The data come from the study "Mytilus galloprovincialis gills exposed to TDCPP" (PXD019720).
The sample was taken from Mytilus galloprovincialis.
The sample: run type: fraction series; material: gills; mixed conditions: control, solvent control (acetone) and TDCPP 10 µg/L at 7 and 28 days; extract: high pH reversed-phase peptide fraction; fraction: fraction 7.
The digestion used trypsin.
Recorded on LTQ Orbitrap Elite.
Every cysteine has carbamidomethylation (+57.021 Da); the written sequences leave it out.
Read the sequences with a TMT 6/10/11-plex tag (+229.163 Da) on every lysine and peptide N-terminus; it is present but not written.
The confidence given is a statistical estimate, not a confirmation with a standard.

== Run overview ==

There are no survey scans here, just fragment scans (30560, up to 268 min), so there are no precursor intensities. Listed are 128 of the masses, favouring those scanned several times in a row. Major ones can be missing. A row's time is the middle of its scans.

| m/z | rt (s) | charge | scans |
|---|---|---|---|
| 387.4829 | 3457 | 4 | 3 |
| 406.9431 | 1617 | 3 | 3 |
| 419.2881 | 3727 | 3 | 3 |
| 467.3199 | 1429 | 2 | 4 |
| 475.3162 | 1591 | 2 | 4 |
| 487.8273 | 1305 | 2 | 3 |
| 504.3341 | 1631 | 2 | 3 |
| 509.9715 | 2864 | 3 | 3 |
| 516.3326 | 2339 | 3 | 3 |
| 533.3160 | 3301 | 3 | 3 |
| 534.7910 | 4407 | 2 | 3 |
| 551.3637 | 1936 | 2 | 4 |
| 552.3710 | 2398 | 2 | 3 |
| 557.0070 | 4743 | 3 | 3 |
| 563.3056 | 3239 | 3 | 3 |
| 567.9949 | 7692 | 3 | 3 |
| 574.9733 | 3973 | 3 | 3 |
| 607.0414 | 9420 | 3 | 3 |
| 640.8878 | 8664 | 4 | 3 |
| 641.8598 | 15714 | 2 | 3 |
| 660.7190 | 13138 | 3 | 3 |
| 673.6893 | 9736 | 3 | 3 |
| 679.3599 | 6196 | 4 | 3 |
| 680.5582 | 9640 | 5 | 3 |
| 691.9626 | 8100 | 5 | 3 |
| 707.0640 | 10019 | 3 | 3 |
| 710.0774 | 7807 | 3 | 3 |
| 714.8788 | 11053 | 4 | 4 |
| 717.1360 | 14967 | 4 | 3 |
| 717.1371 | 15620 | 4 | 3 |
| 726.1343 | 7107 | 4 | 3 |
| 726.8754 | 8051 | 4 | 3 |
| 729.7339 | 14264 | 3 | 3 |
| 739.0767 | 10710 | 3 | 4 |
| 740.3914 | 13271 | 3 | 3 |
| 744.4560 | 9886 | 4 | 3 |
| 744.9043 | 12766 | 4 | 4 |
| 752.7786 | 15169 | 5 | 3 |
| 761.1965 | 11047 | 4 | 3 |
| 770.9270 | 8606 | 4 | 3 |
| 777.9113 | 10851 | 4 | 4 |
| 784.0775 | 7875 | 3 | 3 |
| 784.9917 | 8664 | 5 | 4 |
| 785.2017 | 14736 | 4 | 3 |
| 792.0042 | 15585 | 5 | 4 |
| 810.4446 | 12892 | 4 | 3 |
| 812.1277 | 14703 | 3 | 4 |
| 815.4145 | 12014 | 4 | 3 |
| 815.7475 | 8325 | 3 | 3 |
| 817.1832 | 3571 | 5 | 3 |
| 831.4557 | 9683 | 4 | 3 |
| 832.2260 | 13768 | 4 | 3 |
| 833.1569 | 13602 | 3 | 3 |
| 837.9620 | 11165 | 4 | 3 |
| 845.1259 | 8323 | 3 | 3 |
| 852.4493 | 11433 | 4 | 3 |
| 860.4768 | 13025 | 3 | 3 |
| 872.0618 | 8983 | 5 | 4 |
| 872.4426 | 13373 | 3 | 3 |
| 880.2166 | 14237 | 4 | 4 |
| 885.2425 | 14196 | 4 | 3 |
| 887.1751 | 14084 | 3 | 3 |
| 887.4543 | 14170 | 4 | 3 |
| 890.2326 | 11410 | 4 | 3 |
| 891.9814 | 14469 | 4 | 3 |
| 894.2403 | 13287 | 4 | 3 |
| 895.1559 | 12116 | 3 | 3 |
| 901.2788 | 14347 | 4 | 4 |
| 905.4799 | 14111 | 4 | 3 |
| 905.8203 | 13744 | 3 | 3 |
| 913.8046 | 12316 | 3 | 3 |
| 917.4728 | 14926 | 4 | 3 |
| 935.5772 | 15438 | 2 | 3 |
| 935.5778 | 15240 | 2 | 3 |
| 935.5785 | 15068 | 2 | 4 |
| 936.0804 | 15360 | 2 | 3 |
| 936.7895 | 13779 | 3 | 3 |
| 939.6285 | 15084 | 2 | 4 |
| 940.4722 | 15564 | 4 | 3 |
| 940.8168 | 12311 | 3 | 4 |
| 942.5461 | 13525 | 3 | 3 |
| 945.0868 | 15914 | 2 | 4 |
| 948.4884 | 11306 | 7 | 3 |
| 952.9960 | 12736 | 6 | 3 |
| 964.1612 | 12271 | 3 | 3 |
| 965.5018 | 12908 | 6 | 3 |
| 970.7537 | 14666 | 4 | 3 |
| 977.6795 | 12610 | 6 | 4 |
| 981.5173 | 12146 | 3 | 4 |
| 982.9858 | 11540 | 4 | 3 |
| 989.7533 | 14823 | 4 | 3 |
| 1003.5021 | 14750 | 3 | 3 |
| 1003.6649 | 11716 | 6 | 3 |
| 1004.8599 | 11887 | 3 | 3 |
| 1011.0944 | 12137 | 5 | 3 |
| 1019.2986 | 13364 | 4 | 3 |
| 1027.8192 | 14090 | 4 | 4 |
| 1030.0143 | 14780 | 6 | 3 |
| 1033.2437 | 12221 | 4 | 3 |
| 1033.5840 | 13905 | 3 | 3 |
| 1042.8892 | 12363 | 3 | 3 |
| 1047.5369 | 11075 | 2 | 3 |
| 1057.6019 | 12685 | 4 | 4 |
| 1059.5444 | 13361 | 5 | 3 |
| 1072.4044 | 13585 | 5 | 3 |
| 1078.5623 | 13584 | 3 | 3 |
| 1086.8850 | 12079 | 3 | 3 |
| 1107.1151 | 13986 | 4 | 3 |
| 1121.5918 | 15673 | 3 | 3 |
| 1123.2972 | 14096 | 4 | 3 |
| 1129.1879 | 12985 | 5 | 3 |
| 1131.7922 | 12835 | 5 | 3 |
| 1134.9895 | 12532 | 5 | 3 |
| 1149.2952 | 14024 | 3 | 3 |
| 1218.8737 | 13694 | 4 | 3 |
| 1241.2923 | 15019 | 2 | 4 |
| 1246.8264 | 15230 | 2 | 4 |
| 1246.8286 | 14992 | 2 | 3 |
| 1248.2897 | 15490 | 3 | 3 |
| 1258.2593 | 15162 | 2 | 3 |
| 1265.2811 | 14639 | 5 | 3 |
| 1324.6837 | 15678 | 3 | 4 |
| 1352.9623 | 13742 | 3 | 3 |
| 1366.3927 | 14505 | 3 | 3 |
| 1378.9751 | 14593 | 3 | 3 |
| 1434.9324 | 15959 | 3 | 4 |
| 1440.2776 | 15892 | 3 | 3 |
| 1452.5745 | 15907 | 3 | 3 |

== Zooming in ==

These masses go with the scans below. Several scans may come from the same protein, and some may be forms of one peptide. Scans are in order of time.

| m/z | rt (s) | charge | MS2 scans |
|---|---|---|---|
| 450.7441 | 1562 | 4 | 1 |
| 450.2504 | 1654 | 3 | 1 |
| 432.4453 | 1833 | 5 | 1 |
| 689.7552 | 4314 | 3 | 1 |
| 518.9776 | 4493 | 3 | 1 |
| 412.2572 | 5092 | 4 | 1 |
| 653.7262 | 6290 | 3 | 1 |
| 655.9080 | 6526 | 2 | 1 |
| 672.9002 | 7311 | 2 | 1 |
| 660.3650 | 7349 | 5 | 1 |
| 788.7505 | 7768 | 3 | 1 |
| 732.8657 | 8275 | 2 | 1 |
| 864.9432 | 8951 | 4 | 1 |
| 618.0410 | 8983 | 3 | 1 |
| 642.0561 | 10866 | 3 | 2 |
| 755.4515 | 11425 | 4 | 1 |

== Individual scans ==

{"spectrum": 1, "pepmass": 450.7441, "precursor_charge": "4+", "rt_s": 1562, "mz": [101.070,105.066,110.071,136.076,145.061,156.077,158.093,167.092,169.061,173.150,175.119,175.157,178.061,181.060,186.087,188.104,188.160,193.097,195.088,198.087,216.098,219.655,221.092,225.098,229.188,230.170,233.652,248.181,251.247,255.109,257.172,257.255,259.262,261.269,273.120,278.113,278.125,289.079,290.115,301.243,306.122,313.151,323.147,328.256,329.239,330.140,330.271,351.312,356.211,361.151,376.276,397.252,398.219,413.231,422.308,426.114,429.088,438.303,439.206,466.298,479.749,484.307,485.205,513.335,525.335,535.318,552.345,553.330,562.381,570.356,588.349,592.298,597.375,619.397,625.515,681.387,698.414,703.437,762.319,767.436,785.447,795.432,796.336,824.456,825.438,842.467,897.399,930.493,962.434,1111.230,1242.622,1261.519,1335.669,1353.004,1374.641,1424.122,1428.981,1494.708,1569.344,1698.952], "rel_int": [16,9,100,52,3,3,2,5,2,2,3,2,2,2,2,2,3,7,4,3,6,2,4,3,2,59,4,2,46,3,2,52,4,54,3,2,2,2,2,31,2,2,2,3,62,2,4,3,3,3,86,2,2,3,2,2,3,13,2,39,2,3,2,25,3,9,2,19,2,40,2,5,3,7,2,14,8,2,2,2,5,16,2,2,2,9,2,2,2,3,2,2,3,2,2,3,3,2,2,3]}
Labelled peaks: 376.28 y_1, 513.34 y_2, 257.17 y_2^2, 570.36 y_3, 698.41 y_4, 785.45 y_5, 842.47 y_6, 329.24 b_1, 466.30 b_2, 233.65 b_2^2, 553.33 b_3, 681.39 b_4, 795.43 b_6, 398.22 b_6^2, 479.75 b_7^2, 552.35 y_3-H2O, 767.44 y_5-H2O, 824.46 y_6-H2O, 825.44 y_6-NH3, 535.32 b_3-H2O, 301.24 a_1, 438.30 a_2, 525.34 a_3, 145.06 int. GS, 158.09 int. QG-CO, 167.09 int. GH-CO, 186.09 int. QG, 188.10 int. SQ-CO, 193.10 int. GY-CO, 195.09 int. GH, 198.09 int. SQ-H2O, 216.10 int. SQ, 221.09 int. GY, 225.10 int. HS, 255.11 int. SQG-H2O, 273.12 int. SQG, 278.11 int. GGY, 323.15 int. QGH, 330.14 int. SQGG, 101.07 Q immonium, 110.07 H immonium, 136.08 Y immonium, 230.17 intact tag
Candidate sequences:
* VHSQGGYGSQGHK, 0.99

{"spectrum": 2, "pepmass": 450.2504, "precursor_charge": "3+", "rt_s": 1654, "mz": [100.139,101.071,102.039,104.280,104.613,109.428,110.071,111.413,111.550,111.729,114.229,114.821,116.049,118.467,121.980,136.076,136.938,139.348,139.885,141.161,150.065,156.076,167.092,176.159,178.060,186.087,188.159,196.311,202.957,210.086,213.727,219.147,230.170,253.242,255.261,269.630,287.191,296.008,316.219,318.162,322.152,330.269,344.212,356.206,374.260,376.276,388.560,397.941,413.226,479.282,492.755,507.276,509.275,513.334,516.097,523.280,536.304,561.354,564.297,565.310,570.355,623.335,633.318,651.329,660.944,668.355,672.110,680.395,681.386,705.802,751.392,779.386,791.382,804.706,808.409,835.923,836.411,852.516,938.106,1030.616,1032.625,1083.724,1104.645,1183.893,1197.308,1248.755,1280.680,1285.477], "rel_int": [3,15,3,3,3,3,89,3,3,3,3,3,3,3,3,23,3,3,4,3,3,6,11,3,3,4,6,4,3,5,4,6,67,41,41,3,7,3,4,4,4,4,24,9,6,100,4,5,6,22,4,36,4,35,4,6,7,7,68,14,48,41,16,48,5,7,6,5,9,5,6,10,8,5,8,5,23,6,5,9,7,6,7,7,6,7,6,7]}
Compared with scan 1, the neutral mass is about 451.22 Da lighter. The peaks in common include scan 1's y_1, y_2 and y_3. Shifted by that mass: that scan's b_6 to 344.21 (b_2 here).
Labelled peaks: 376.28 y_1, 513.33 y_2, 570.36 y_3, 287.19 b_1, 344.21 b_2, 507.28 b_3, 564.30 b_4, 651.33 b_5, 779.39 b_6, 836.41 b_7, 681.39 y_4-NH3, 413.23 y_6-NH3^2, 633.32 b_5-H2O, 316.22 a_2, 479.28 a_3, 536.30 a_4, 623.34 a_5, 751.39 a_6, 808.41 a_7, 186.09 int. QG, 101.07 Q immonium, 110.07 H immonium, 136.08 Y immonium, 230.17 intact tag
Candidate sequences:
* GGYGSQGHK, 0.99

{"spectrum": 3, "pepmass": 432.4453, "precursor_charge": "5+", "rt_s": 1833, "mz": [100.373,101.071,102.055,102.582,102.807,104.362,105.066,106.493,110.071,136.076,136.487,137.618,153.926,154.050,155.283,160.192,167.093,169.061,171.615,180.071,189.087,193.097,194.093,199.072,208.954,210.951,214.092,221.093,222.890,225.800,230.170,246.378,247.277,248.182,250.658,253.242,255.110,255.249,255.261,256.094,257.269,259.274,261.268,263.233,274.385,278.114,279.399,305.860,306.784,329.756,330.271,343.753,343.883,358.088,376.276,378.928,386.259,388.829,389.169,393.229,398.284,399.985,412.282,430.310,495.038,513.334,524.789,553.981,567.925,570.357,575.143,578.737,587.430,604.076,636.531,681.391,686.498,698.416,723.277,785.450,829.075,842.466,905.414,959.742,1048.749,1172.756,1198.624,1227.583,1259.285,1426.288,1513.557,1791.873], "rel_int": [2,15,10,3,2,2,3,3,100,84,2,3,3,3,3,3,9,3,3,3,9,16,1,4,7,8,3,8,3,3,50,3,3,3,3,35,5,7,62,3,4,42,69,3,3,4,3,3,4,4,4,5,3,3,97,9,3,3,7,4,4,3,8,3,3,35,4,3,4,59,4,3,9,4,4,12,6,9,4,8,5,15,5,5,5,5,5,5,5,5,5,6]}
Relative to scan 1, the neutral mass is about 358.24 Da heavier. The peaks in common include scan 1's y_1, y_2, y_3, y_4, y_5 and y_6.
Labelled peaks: 376.28 y_1, 513.33 y_2, 570.36 y_3, 698.42 y_4, 785.45 y_5, 393.23 y_5^2, 842.47 y_6, 587.43 b_1, 686.50 b_2, 343.75 b_2^2, 412.28 b_3^2, 681.39 y_4-NH3, 193.10 int. GY-CO, 221.09 int. GY, 278.11 int. GGY, 101.07 Q immonium, 110.07 H immonium, 136.08 Y immonium, 230.17 intact tag
Candidate sequences:
* KVHSQ(+0.98)GGYGSQGHK, 0.90

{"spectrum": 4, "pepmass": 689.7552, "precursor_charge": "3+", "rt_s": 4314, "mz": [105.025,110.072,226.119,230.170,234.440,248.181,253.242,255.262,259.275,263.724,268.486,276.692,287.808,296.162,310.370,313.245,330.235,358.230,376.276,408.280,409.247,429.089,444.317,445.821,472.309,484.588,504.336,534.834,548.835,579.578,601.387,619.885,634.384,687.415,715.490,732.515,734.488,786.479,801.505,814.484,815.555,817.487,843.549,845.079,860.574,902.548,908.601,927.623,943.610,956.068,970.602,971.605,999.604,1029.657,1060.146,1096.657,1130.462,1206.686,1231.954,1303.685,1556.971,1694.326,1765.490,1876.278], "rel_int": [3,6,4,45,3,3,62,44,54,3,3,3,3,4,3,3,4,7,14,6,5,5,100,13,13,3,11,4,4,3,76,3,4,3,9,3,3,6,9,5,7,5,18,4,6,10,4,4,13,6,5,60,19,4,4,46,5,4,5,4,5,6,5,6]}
Labelled peaks: 376.28 y_1, 504.34 y_2, 601.39 y_3, 801.51 y_5, 902.55 y_6, 999.60 y_7, 1096.66 y_8, 548.84 y_8^2, 358.23 b_1, 715.49 b_2, 843.55 b_3, 971.61 b_4, 534.83 b_5^2, 330.24 a_1, 815.56 a_3, 943.61 a_4, 296.16 int. PPT, 409.25 int. PPTL, 230.17 intact tag
Candidate sequences:
* QKQQPPTLSPQK, 0.99

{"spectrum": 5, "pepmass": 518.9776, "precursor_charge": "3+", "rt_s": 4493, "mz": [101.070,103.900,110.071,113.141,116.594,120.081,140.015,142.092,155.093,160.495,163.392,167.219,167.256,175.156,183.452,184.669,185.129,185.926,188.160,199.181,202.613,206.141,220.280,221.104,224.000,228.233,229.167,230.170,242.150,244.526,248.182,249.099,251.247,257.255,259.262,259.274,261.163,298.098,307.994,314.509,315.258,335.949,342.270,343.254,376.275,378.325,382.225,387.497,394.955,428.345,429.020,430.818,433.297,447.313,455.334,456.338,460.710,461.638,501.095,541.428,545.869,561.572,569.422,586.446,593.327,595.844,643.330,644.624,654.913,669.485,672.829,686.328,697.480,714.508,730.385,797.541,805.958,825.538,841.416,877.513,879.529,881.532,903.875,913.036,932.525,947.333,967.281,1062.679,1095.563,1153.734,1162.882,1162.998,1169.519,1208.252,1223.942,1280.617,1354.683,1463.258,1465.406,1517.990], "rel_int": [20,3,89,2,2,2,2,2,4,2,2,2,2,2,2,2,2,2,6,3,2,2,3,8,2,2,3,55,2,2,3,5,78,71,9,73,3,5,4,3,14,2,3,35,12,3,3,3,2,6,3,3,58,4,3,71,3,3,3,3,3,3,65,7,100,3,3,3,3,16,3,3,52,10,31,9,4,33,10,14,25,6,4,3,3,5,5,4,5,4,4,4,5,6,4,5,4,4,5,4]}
Labelled peaks: 376.28 y_1, 433.30 y_2, 593.33 y_3, 730.39 y_4, 343.25 b_1, 456.34 b_2, 569.42 b_3, 697.48 b_4, 825.54 b_5, 841.42 y_5-NH3, 315.26 a_1, 428.35 a_2, 541.43 a_3, 669.49 a_4, 797.54 a_5, 242.15 int. LQ, 298.10 int. HC, 101.07 Q immonium, 110.07 H immonium, 230.17 intact tag
Candidate sequences:
* IILQQHCGK, 0.99

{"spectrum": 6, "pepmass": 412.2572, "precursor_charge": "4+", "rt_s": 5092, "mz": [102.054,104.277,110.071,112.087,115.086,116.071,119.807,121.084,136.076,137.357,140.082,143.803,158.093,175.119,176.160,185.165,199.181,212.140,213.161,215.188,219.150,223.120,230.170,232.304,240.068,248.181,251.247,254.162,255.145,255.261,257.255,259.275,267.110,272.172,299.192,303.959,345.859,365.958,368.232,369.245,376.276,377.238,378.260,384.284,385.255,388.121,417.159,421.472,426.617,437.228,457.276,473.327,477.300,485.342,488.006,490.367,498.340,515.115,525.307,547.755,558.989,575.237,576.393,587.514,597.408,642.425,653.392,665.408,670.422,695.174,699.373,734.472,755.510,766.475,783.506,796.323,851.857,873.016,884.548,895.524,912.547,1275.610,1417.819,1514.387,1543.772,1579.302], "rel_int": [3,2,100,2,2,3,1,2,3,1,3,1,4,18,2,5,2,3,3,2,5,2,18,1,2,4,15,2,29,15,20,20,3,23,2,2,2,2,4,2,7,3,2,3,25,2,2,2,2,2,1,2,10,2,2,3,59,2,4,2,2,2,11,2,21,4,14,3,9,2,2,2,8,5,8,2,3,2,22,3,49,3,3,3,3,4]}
Labelled peaks: 175.12 y_1, 272.17 y_2, 385.26 y_3, 498.34 y_4, 597.41 y_5, 734.47 y_6, 485.34 b_2, 670.42 b_4, 783.51 b_5, 912.55 b_6, 525.31 b_7^2, 158.09 y_1-NH3, 254.16 y_2-H2O, 255.15 y_2-NH3, 368.23 y_3-NH3, 653.39 b_4-NH3, 766.48 b_5-NH3, 895.52 b_6-NH3, 642.43 a_4, 755.51 a_5, 884.55 a_6, 185.17 int. VI-CO, 213.16 int. VI, 267.11 int. EH, 102.05 E immonium, 110.07 H immonium, 112.09 R-NH3 immonium, 230.17 intact tag
Candidate sequences:
* RVNAIEHVIIPR, 0.99

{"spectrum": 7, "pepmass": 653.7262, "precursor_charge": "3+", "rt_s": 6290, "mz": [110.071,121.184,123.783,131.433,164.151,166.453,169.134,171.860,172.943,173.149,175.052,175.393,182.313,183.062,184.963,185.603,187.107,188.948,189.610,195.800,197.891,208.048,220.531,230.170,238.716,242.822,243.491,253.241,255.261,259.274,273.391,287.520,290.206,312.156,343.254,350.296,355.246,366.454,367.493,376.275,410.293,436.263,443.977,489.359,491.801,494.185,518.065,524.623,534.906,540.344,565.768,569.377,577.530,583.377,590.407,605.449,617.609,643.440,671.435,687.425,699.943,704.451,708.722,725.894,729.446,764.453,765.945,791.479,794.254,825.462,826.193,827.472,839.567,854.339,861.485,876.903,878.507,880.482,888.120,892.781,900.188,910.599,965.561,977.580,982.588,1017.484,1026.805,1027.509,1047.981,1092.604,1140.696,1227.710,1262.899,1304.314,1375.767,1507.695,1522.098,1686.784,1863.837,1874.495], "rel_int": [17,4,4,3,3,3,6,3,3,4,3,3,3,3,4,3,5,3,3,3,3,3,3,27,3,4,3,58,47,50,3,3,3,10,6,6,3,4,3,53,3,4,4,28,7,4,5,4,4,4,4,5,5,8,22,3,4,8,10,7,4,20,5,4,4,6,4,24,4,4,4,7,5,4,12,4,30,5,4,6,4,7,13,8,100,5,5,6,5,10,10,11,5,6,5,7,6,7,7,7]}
Labelled peaks: 376.28 y_1, 489.36 y_2, 590.41 y_3, 704.45 y_4, 791.48 y_5, 878.51 y_6, 977.58 y_7, 1092.60 y_8, 671.44 b_4, 982.59 b_7, 491.80 b_7^2, 687.43 y_4-NH3, 861.49 y_6-NH3, 583.38 b_3-NH3, 965.56 b_7-NH3, 643.44 a_4, 312.16 int. PVD, 230.17 intact tag
Candidate sequences:
* RLTAPVDVSSNTLK, 0.98

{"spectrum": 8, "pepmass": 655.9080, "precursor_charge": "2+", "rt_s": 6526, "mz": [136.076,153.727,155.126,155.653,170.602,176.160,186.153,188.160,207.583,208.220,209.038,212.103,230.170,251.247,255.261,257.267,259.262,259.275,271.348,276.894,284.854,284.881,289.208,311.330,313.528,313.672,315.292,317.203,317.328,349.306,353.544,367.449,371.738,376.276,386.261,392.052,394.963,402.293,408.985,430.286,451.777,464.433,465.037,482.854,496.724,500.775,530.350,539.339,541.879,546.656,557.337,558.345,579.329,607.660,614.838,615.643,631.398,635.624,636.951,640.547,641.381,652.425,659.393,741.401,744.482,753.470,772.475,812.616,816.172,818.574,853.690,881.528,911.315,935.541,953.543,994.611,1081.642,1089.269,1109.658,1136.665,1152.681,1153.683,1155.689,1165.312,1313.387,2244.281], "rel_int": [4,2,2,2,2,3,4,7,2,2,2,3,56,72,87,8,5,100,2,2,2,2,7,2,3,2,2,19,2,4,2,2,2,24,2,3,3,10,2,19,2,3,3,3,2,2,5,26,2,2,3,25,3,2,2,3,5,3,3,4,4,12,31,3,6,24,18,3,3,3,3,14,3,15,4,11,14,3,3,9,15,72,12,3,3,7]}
Labelled peaks: 376.28 y_1, 539.34 y_2, 652.43 y_3, 753.47 y_4, 881.53 y_5, 994.61 y_6, 317.20 b_1, 430.29 b_2, 558.35 b_3, 659.39 b_4, 772.48 b_5, 935.54 b_6, 641.38 b_4-H2O, 289.21 a_1, 402.29 a_2, 530.35 a_3, 631.40 a_4, 744.48 a_5, 136.08 Y immonium, 230.17 intact tag
Candidate sequences:
* SLQTLYK, 0.99

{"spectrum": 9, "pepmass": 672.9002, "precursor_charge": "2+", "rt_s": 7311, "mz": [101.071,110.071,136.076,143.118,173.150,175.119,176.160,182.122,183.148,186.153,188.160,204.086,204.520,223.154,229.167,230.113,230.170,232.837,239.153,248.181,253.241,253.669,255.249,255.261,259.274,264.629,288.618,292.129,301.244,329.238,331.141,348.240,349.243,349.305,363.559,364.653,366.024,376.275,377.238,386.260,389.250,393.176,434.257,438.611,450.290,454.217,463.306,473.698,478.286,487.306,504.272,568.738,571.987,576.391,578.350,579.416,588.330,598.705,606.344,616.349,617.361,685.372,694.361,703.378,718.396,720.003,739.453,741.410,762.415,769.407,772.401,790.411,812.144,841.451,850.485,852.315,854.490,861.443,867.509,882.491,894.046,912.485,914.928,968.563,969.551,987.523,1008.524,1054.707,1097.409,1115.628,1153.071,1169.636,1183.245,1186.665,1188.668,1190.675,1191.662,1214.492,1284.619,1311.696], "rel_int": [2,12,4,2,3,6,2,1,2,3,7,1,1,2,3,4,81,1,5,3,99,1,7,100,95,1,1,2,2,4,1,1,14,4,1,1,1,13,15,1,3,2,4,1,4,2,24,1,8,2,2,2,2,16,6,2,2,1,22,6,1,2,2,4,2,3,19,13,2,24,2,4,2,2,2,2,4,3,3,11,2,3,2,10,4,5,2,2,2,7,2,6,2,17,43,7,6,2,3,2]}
Labelled peaks: 376.28 y_1, 463.31 y_2, 576.39 y_3, 739.45 y_4, 867.51 y_5, 434.26 y_5^2, 968.56 y_6, 377.24 b_1, 478.29 b_2, 606.34 b_3, 769.41 b_4, 882.49 b_5, 850.49 y_5-NH3, 588.33 b_3-H2O, 349.24 a_1, 450.29 a_2, 578.35 a_3, 741.41 a_4, 854.49 a_5, 393.18 int. TQY, 101.07 Q immonium, 136.08 Y immonium, 230.17 intact tag
Candidate sequences:
* FTQYISK, 0.99

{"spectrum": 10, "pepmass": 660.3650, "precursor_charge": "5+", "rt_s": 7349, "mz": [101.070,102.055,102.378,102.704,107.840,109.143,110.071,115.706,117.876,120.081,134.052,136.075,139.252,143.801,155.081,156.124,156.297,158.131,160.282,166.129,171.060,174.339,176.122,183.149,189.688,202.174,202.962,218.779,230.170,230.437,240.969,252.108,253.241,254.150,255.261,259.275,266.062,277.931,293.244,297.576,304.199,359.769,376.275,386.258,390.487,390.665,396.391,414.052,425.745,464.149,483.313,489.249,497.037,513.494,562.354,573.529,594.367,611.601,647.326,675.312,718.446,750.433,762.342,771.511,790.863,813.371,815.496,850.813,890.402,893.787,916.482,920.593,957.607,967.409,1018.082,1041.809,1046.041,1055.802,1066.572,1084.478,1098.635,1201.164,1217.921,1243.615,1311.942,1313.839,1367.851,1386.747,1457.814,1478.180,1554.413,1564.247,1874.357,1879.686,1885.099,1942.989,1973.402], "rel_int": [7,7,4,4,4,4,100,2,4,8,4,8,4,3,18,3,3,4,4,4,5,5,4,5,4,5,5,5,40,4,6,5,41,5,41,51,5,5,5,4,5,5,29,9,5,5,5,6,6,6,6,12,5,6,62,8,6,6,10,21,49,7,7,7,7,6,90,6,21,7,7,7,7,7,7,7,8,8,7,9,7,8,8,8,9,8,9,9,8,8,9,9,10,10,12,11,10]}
Labelled peaks: 376.28 y_1, 562.35 y_2, 718.45 y_4, 815.50 y_5, 489.25 b_3, 675.31 b_5, 762.34 b_6, 890.40 b_7, 254.15 int. PGV, 101.07 Q immonium, 102.06 E immonium, 110.07 H immonium, 120.08 F immonium, 136.08 Y immonium, 230.17 intact tag
Candidate sequences:
* SGDGESQIKPIHTFYINHPGVWK, 0.90

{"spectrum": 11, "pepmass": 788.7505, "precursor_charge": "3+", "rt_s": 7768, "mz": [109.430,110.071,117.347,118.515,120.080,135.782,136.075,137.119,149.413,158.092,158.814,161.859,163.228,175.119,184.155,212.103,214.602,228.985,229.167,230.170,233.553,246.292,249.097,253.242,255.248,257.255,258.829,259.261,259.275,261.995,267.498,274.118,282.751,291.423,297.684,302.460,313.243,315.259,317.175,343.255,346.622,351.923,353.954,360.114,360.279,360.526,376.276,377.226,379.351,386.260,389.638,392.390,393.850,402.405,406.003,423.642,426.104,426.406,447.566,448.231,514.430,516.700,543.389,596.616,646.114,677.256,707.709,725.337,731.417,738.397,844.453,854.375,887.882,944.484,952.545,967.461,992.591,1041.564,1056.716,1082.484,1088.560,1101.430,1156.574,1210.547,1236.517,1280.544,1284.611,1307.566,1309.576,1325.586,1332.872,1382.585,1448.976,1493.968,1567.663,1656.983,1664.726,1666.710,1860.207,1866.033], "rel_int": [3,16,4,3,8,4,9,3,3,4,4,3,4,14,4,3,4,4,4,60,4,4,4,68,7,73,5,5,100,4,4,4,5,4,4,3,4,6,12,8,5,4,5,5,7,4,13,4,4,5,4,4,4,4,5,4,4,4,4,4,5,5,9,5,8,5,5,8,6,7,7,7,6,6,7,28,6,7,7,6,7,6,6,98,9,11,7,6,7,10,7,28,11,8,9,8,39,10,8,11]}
Labelled peaks: 175.12 y_1, 448.23 y_3, 725.34 y_5, 854.38 y_6, 967.46 y_7, 1082.48 y_8, 1210.55 y_10, 1325.59 y_11, 1382.59 y_12, 1567.66 y_14, 1664.73 y_15, 343.26 b_1, 158.09 y_1-NH3, 1307.57 y_11-H2O, 315.26 a_1, 136.08 Y immonium, 230.17 intact tag
Candidate sequences:
* LKPNAGN(+0.98)GADLENYSWR, 0.98

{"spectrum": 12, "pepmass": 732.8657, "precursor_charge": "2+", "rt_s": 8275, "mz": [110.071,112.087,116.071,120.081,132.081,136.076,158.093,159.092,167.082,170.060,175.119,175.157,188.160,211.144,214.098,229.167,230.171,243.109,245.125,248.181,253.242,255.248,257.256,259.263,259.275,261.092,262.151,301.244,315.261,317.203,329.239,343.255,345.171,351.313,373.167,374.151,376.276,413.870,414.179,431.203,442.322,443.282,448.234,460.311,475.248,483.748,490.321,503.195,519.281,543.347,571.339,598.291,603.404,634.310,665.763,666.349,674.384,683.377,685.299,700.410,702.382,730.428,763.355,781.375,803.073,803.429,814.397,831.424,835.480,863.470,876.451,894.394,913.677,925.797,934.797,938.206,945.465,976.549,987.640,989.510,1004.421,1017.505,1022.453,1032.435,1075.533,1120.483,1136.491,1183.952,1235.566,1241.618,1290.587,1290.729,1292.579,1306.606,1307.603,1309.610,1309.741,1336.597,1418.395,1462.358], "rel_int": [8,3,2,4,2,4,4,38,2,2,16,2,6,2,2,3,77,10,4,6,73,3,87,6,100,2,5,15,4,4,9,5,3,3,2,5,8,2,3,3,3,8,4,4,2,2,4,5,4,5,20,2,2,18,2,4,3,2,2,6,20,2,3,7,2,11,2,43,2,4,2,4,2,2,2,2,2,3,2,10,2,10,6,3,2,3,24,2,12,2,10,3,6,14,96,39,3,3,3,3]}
Labelled peaks: 175.12 y_1, 262.15 y_2, 448.23 y_3, 634.31 y_4, 763.36 y_5, 894.39 y_6, 1022.45 y_7, 1136.49 y_8, 329.24 b_1, 443.28 b_2, 571.34 b_3, 702.38 b_4, 831.42 b_5, 1017.51 b_6, 158.09 y_1-NH3, 245.13 y_2-NH3, 431.20 y_3-NH3, 814.40 b_5-NH3, 301.24 a_1, 543.35 a_3, 674.38 a_4, 803.43 a_5, 989.51 a_6, 374.15 int. NQM, 503.20 int. NQME, 112.09 R-NH3 immonium, 159.09 W immonium, 230.17 intact tag
Candidate sequences:
* VNQMEWWSR, 0.99

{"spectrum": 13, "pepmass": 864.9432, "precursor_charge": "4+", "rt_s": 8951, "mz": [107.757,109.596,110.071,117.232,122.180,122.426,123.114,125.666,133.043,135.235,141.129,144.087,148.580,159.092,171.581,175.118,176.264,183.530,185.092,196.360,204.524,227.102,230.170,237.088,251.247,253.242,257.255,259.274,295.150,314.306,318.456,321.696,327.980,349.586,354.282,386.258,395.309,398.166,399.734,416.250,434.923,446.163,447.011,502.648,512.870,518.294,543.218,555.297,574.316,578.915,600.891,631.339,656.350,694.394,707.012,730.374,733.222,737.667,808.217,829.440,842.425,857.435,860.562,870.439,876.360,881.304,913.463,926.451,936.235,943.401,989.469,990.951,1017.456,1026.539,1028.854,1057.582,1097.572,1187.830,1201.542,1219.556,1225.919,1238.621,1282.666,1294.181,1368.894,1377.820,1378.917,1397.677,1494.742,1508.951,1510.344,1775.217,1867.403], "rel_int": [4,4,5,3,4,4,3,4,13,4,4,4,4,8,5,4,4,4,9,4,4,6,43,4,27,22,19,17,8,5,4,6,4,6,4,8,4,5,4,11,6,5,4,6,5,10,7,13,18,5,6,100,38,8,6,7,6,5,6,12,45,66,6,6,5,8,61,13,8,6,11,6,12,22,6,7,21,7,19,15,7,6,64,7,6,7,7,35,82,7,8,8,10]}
Labelled peaks: 175.12 y_1, 555.30 y_5, 656.35 y_6, 842.43 y_7, 913.46 y_8, 1026.54 y_9, 1097.57 y_10, 1282.67 y_12, 1397.68 y_13, 1494.74 y_14, 416.25 b_1, 574.32 b_3, 631.34 b_4, 857.44 b_6, 1017.46 b_7, 1219.56 b_9, 295.15 y_2-NH3, 1201.54 b_9-H2O, 829.44 a_6, 989.47 a_7, 227.10 int. PE, 398.17 int. PN(+0.98)GQ, 518.29 int. CK, 730.37 int. CKPN(+0.98), 110.07 H immonium, 133.04 C(cam) immonium, 159.09 W immonium, 230.17 intact tag
Candidate sequences:
* WGTGPECTTILCKPN(+0.98)GQAIAWTTAAHR, 0.90

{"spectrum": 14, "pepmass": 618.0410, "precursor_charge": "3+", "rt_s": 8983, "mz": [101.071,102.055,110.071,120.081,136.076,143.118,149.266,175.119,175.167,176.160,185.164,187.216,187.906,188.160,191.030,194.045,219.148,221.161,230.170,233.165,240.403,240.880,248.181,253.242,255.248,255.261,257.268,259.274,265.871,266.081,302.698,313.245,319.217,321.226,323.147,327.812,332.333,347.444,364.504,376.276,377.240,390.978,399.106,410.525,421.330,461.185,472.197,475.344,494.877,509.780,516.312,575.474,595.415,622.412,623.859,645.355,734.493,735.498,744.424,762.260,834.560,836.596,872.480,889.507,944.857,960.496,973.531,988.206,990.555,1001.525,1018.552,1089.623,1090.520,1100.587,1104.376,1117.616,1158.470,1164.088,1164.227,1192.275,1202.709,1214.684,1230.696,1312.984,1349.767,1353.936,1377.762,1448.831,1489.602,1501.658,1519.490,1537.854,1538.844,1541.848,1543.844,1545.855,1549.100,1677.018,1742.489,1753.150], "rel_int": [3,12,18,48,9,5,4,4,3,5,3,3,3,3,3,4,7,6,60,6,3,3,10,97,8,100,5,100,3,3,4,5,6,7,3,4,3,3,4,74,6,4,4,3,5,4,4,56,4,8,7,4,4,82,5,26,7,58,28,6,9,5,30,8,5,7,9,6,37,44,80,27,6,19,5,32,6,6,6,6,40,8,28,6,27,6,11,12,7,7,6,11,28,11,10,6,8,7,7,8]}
Labelled peaks: 376.28 y_1, 475.34 y_2, 622.41 y_3, 735.50 y_4, 834.56 y_5, 377.24 b_1, 889.51 b_5, 1018.55 b_6, 509.78 b_6^2, 1117.62 b_7, 1230.70 b_8, 1377.76 b_9, 516.31 b_2-NH3, 645.36 b_3-NH3, 744.42 b_4-NH3, 872.48 b_5-NH3, 1001.53 b_6-NH3, 1100.59 b_7-NH3, 990.56 a_6, 1089.62 a_7, 1202.71 a_8, 101.07 Q immonium, 102.06 E immonium, 120.08 F immonium, 230.17 intact tag
Candidate sequences:
* FREVQEVLFVK, 0.99

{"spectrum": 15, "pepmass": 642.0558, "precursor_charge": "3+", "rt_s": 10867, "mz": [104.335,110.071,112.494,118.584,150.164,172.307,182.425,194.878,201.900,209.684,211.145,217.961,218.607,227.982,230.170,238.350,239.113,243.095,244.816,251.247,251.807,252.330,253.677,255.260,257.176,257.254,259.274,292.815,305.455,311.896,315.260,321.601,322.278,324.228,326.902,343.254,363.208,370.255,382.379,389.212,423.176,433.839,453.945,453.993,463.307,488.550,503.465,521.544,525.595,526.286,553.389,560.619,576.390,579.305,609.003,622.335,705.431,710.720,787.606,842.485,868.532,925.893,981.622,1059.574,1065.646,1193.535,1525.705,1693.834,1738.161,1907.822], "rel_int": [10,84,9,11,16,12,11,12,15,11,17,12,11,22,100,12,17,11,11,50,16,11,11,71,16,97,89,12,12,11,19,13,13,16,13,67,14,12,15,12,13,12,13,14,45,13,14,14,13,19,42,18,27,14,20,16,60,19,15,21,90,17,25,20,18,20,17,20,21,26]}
Labelled peaks: 463.31 y_2, 576.39 y_3, 705.43 y_4, 842.49 y_5, 343.25 b_1, 553.39 b_3, 868.53 b_6, 981.62 b_7, 315.26 a_1, 324.23 int. PLL, 526.29 int. PLLSD, 110.07 H immonium, 230.17 intact tag
Candidate sequences:
* IPLLSDITHEISK, 0.99

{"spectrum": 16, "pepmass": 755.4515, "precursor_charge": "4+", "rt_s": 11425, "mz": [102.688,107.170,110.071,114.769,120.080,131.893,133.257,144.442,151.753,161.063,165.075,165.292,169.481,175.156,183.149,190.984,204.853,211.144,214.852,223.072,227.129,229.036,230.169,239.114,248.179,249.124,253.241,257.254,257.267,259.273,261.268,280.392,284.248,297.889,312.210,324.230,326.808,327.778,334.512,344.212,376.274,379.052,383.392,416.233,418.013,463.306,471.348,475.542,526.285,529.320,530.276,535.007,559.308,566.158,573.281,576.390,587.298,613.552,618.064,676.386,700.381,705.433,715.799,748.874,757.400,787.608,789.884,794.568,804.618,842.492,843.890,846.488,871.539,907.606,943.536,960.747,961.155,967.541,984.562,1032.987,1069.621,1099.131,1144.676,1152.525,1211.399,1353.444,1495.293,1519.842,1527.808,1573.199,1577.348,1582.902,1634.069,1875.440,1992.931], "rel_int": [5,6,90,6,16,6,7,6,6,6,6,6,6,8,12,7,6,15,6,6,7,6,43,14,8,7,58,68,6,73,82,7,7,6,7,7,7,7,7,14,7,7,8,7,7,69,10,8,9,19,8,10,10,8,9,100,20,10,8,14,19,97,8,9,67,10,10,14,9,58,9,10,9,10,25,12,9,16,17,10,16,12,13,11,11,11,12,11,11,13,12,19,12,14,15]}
Relative to scan 15, this peptide measures about 1094.63 Da heavier. Shared peaks include scan 15's y_2, y_3, y_4 and y_5.
Labelled peaks: 376.27 y_1, 463.31 y_2, 576.39 y_3, 705.43 y_4, 842.49 y_5, 943.54 y_6, 344.21 b_1, 530.28 b_3, 587.30 b_4, 700.38 b_5, 757.40 b_6, 967.54 b_8, 324.23 int. IPL, 526.29 int. PLLSD, 110.07 H immonium, 230.17 intact tag
Candidate sequences:
* NEGGLGPIKIPLLSDITHEISK, 0.99

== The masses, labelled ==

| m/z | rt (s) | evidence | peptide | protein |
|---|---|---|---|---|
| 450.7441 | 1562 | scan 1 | VHSQGGYGSQGHK | phenylalanine--tRNA ligase (A0A8B6EBF2) |
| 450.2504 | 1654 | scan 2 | GGYGSQGHK | phenylalanine--tRNA ligase (A0A8B6EBF2) |
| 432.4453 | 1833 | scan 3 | KVHSQ(+0.98)GGYGSQGHK | phenylalanine--tRNA ligase (A0A8B6EBF2) |
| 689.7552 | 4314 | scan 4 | QKQQPPTLSPQK | LTD domain-containing protein (A0A8B6BUK4) |
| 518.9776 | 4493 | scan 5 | IILQQHCGK | LTD domain-containing protein (A0A8B6BUK4) |
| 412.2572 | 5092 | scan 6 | RVNAIEHVIIPR | V-type H+-transporting ATPase subunit D (A0A8B6DJN4) |
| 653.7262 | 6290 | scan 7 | RLTAPVDVSSNTLK | LTD domain-containing protein (A0A8B6BUK4) |
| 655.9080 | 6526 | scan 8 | SLQTLYK | phenylalanine--tRNA ligase (A0A8B6EBF2) |
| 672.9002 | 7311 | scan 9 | FTQYISK | LTD domain-containing protein (A0A8B6BUK4) |
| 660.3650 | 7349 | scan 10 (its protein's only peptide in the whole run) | SGDGESQIKPIHTFYINHPGVWK | Translocon-associated protein subunit delta (A0A8B6GCA5) (rests on one peptide) |
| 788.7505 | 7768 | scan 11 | LKPNAGN(+0.98)GADLENYSWR | Nuclear migration protein nudC (A0A8B6GXZ3) |
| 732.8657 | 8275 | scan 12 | VNQMEWWSR | Nuclear migration protein nudC (A0A8B6GXZ3) |
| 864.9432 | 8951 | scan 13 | WGTGPECTTILCKPN(+0.98)GQAIAWTTAAHR | LTD domain-containing protein (A0A8B6BUK4) |
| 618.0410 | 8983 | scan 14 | FREVQEVLFVK | LTD domain-containing protein (A0A8B6BUK4) |
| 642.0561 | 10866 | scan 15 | IPLLSDITHEISK | Thioredoxin peroxidase (A0A8B6GQK5) |
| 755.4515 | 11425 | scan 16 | NEGGLGPIKIPLLSDITHEISK | Thioredoxin peroxidase (A0A8B6GQK5) |

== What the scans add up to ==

- Scans 1, 2, 3 and 8: 4 peptides of phenylalanine--tRNA ligase (MGAL_10B027960, A0A8B6EBF2). These scans cover residues 40-46 and 294-307 of its 496 residues.
- Scans 4, 5, 7, 9, 13 and 14: 6 peptides of LTD domain-containing protein (MGAL_10B025541, A0A8B6BUK4). These scans cover residues 246-252, 305-313, 554-564, 595-608, 883-909 and 965-976 of its 1108 residues.
- Scans 11 and 12: 2 peptides of Nuclear migration protein nudC (MGAL_10B074680, A0A8B6GXZ3). These scans cover residues 161-177 and 250-258 of its 333 residues.
- Scans 15 and 16: 2 peptides of Thioredoxin peroxidase (MGAL_10B074677, A0A8B6GQK5). These scans cover residues 148-169 of its 257 residues.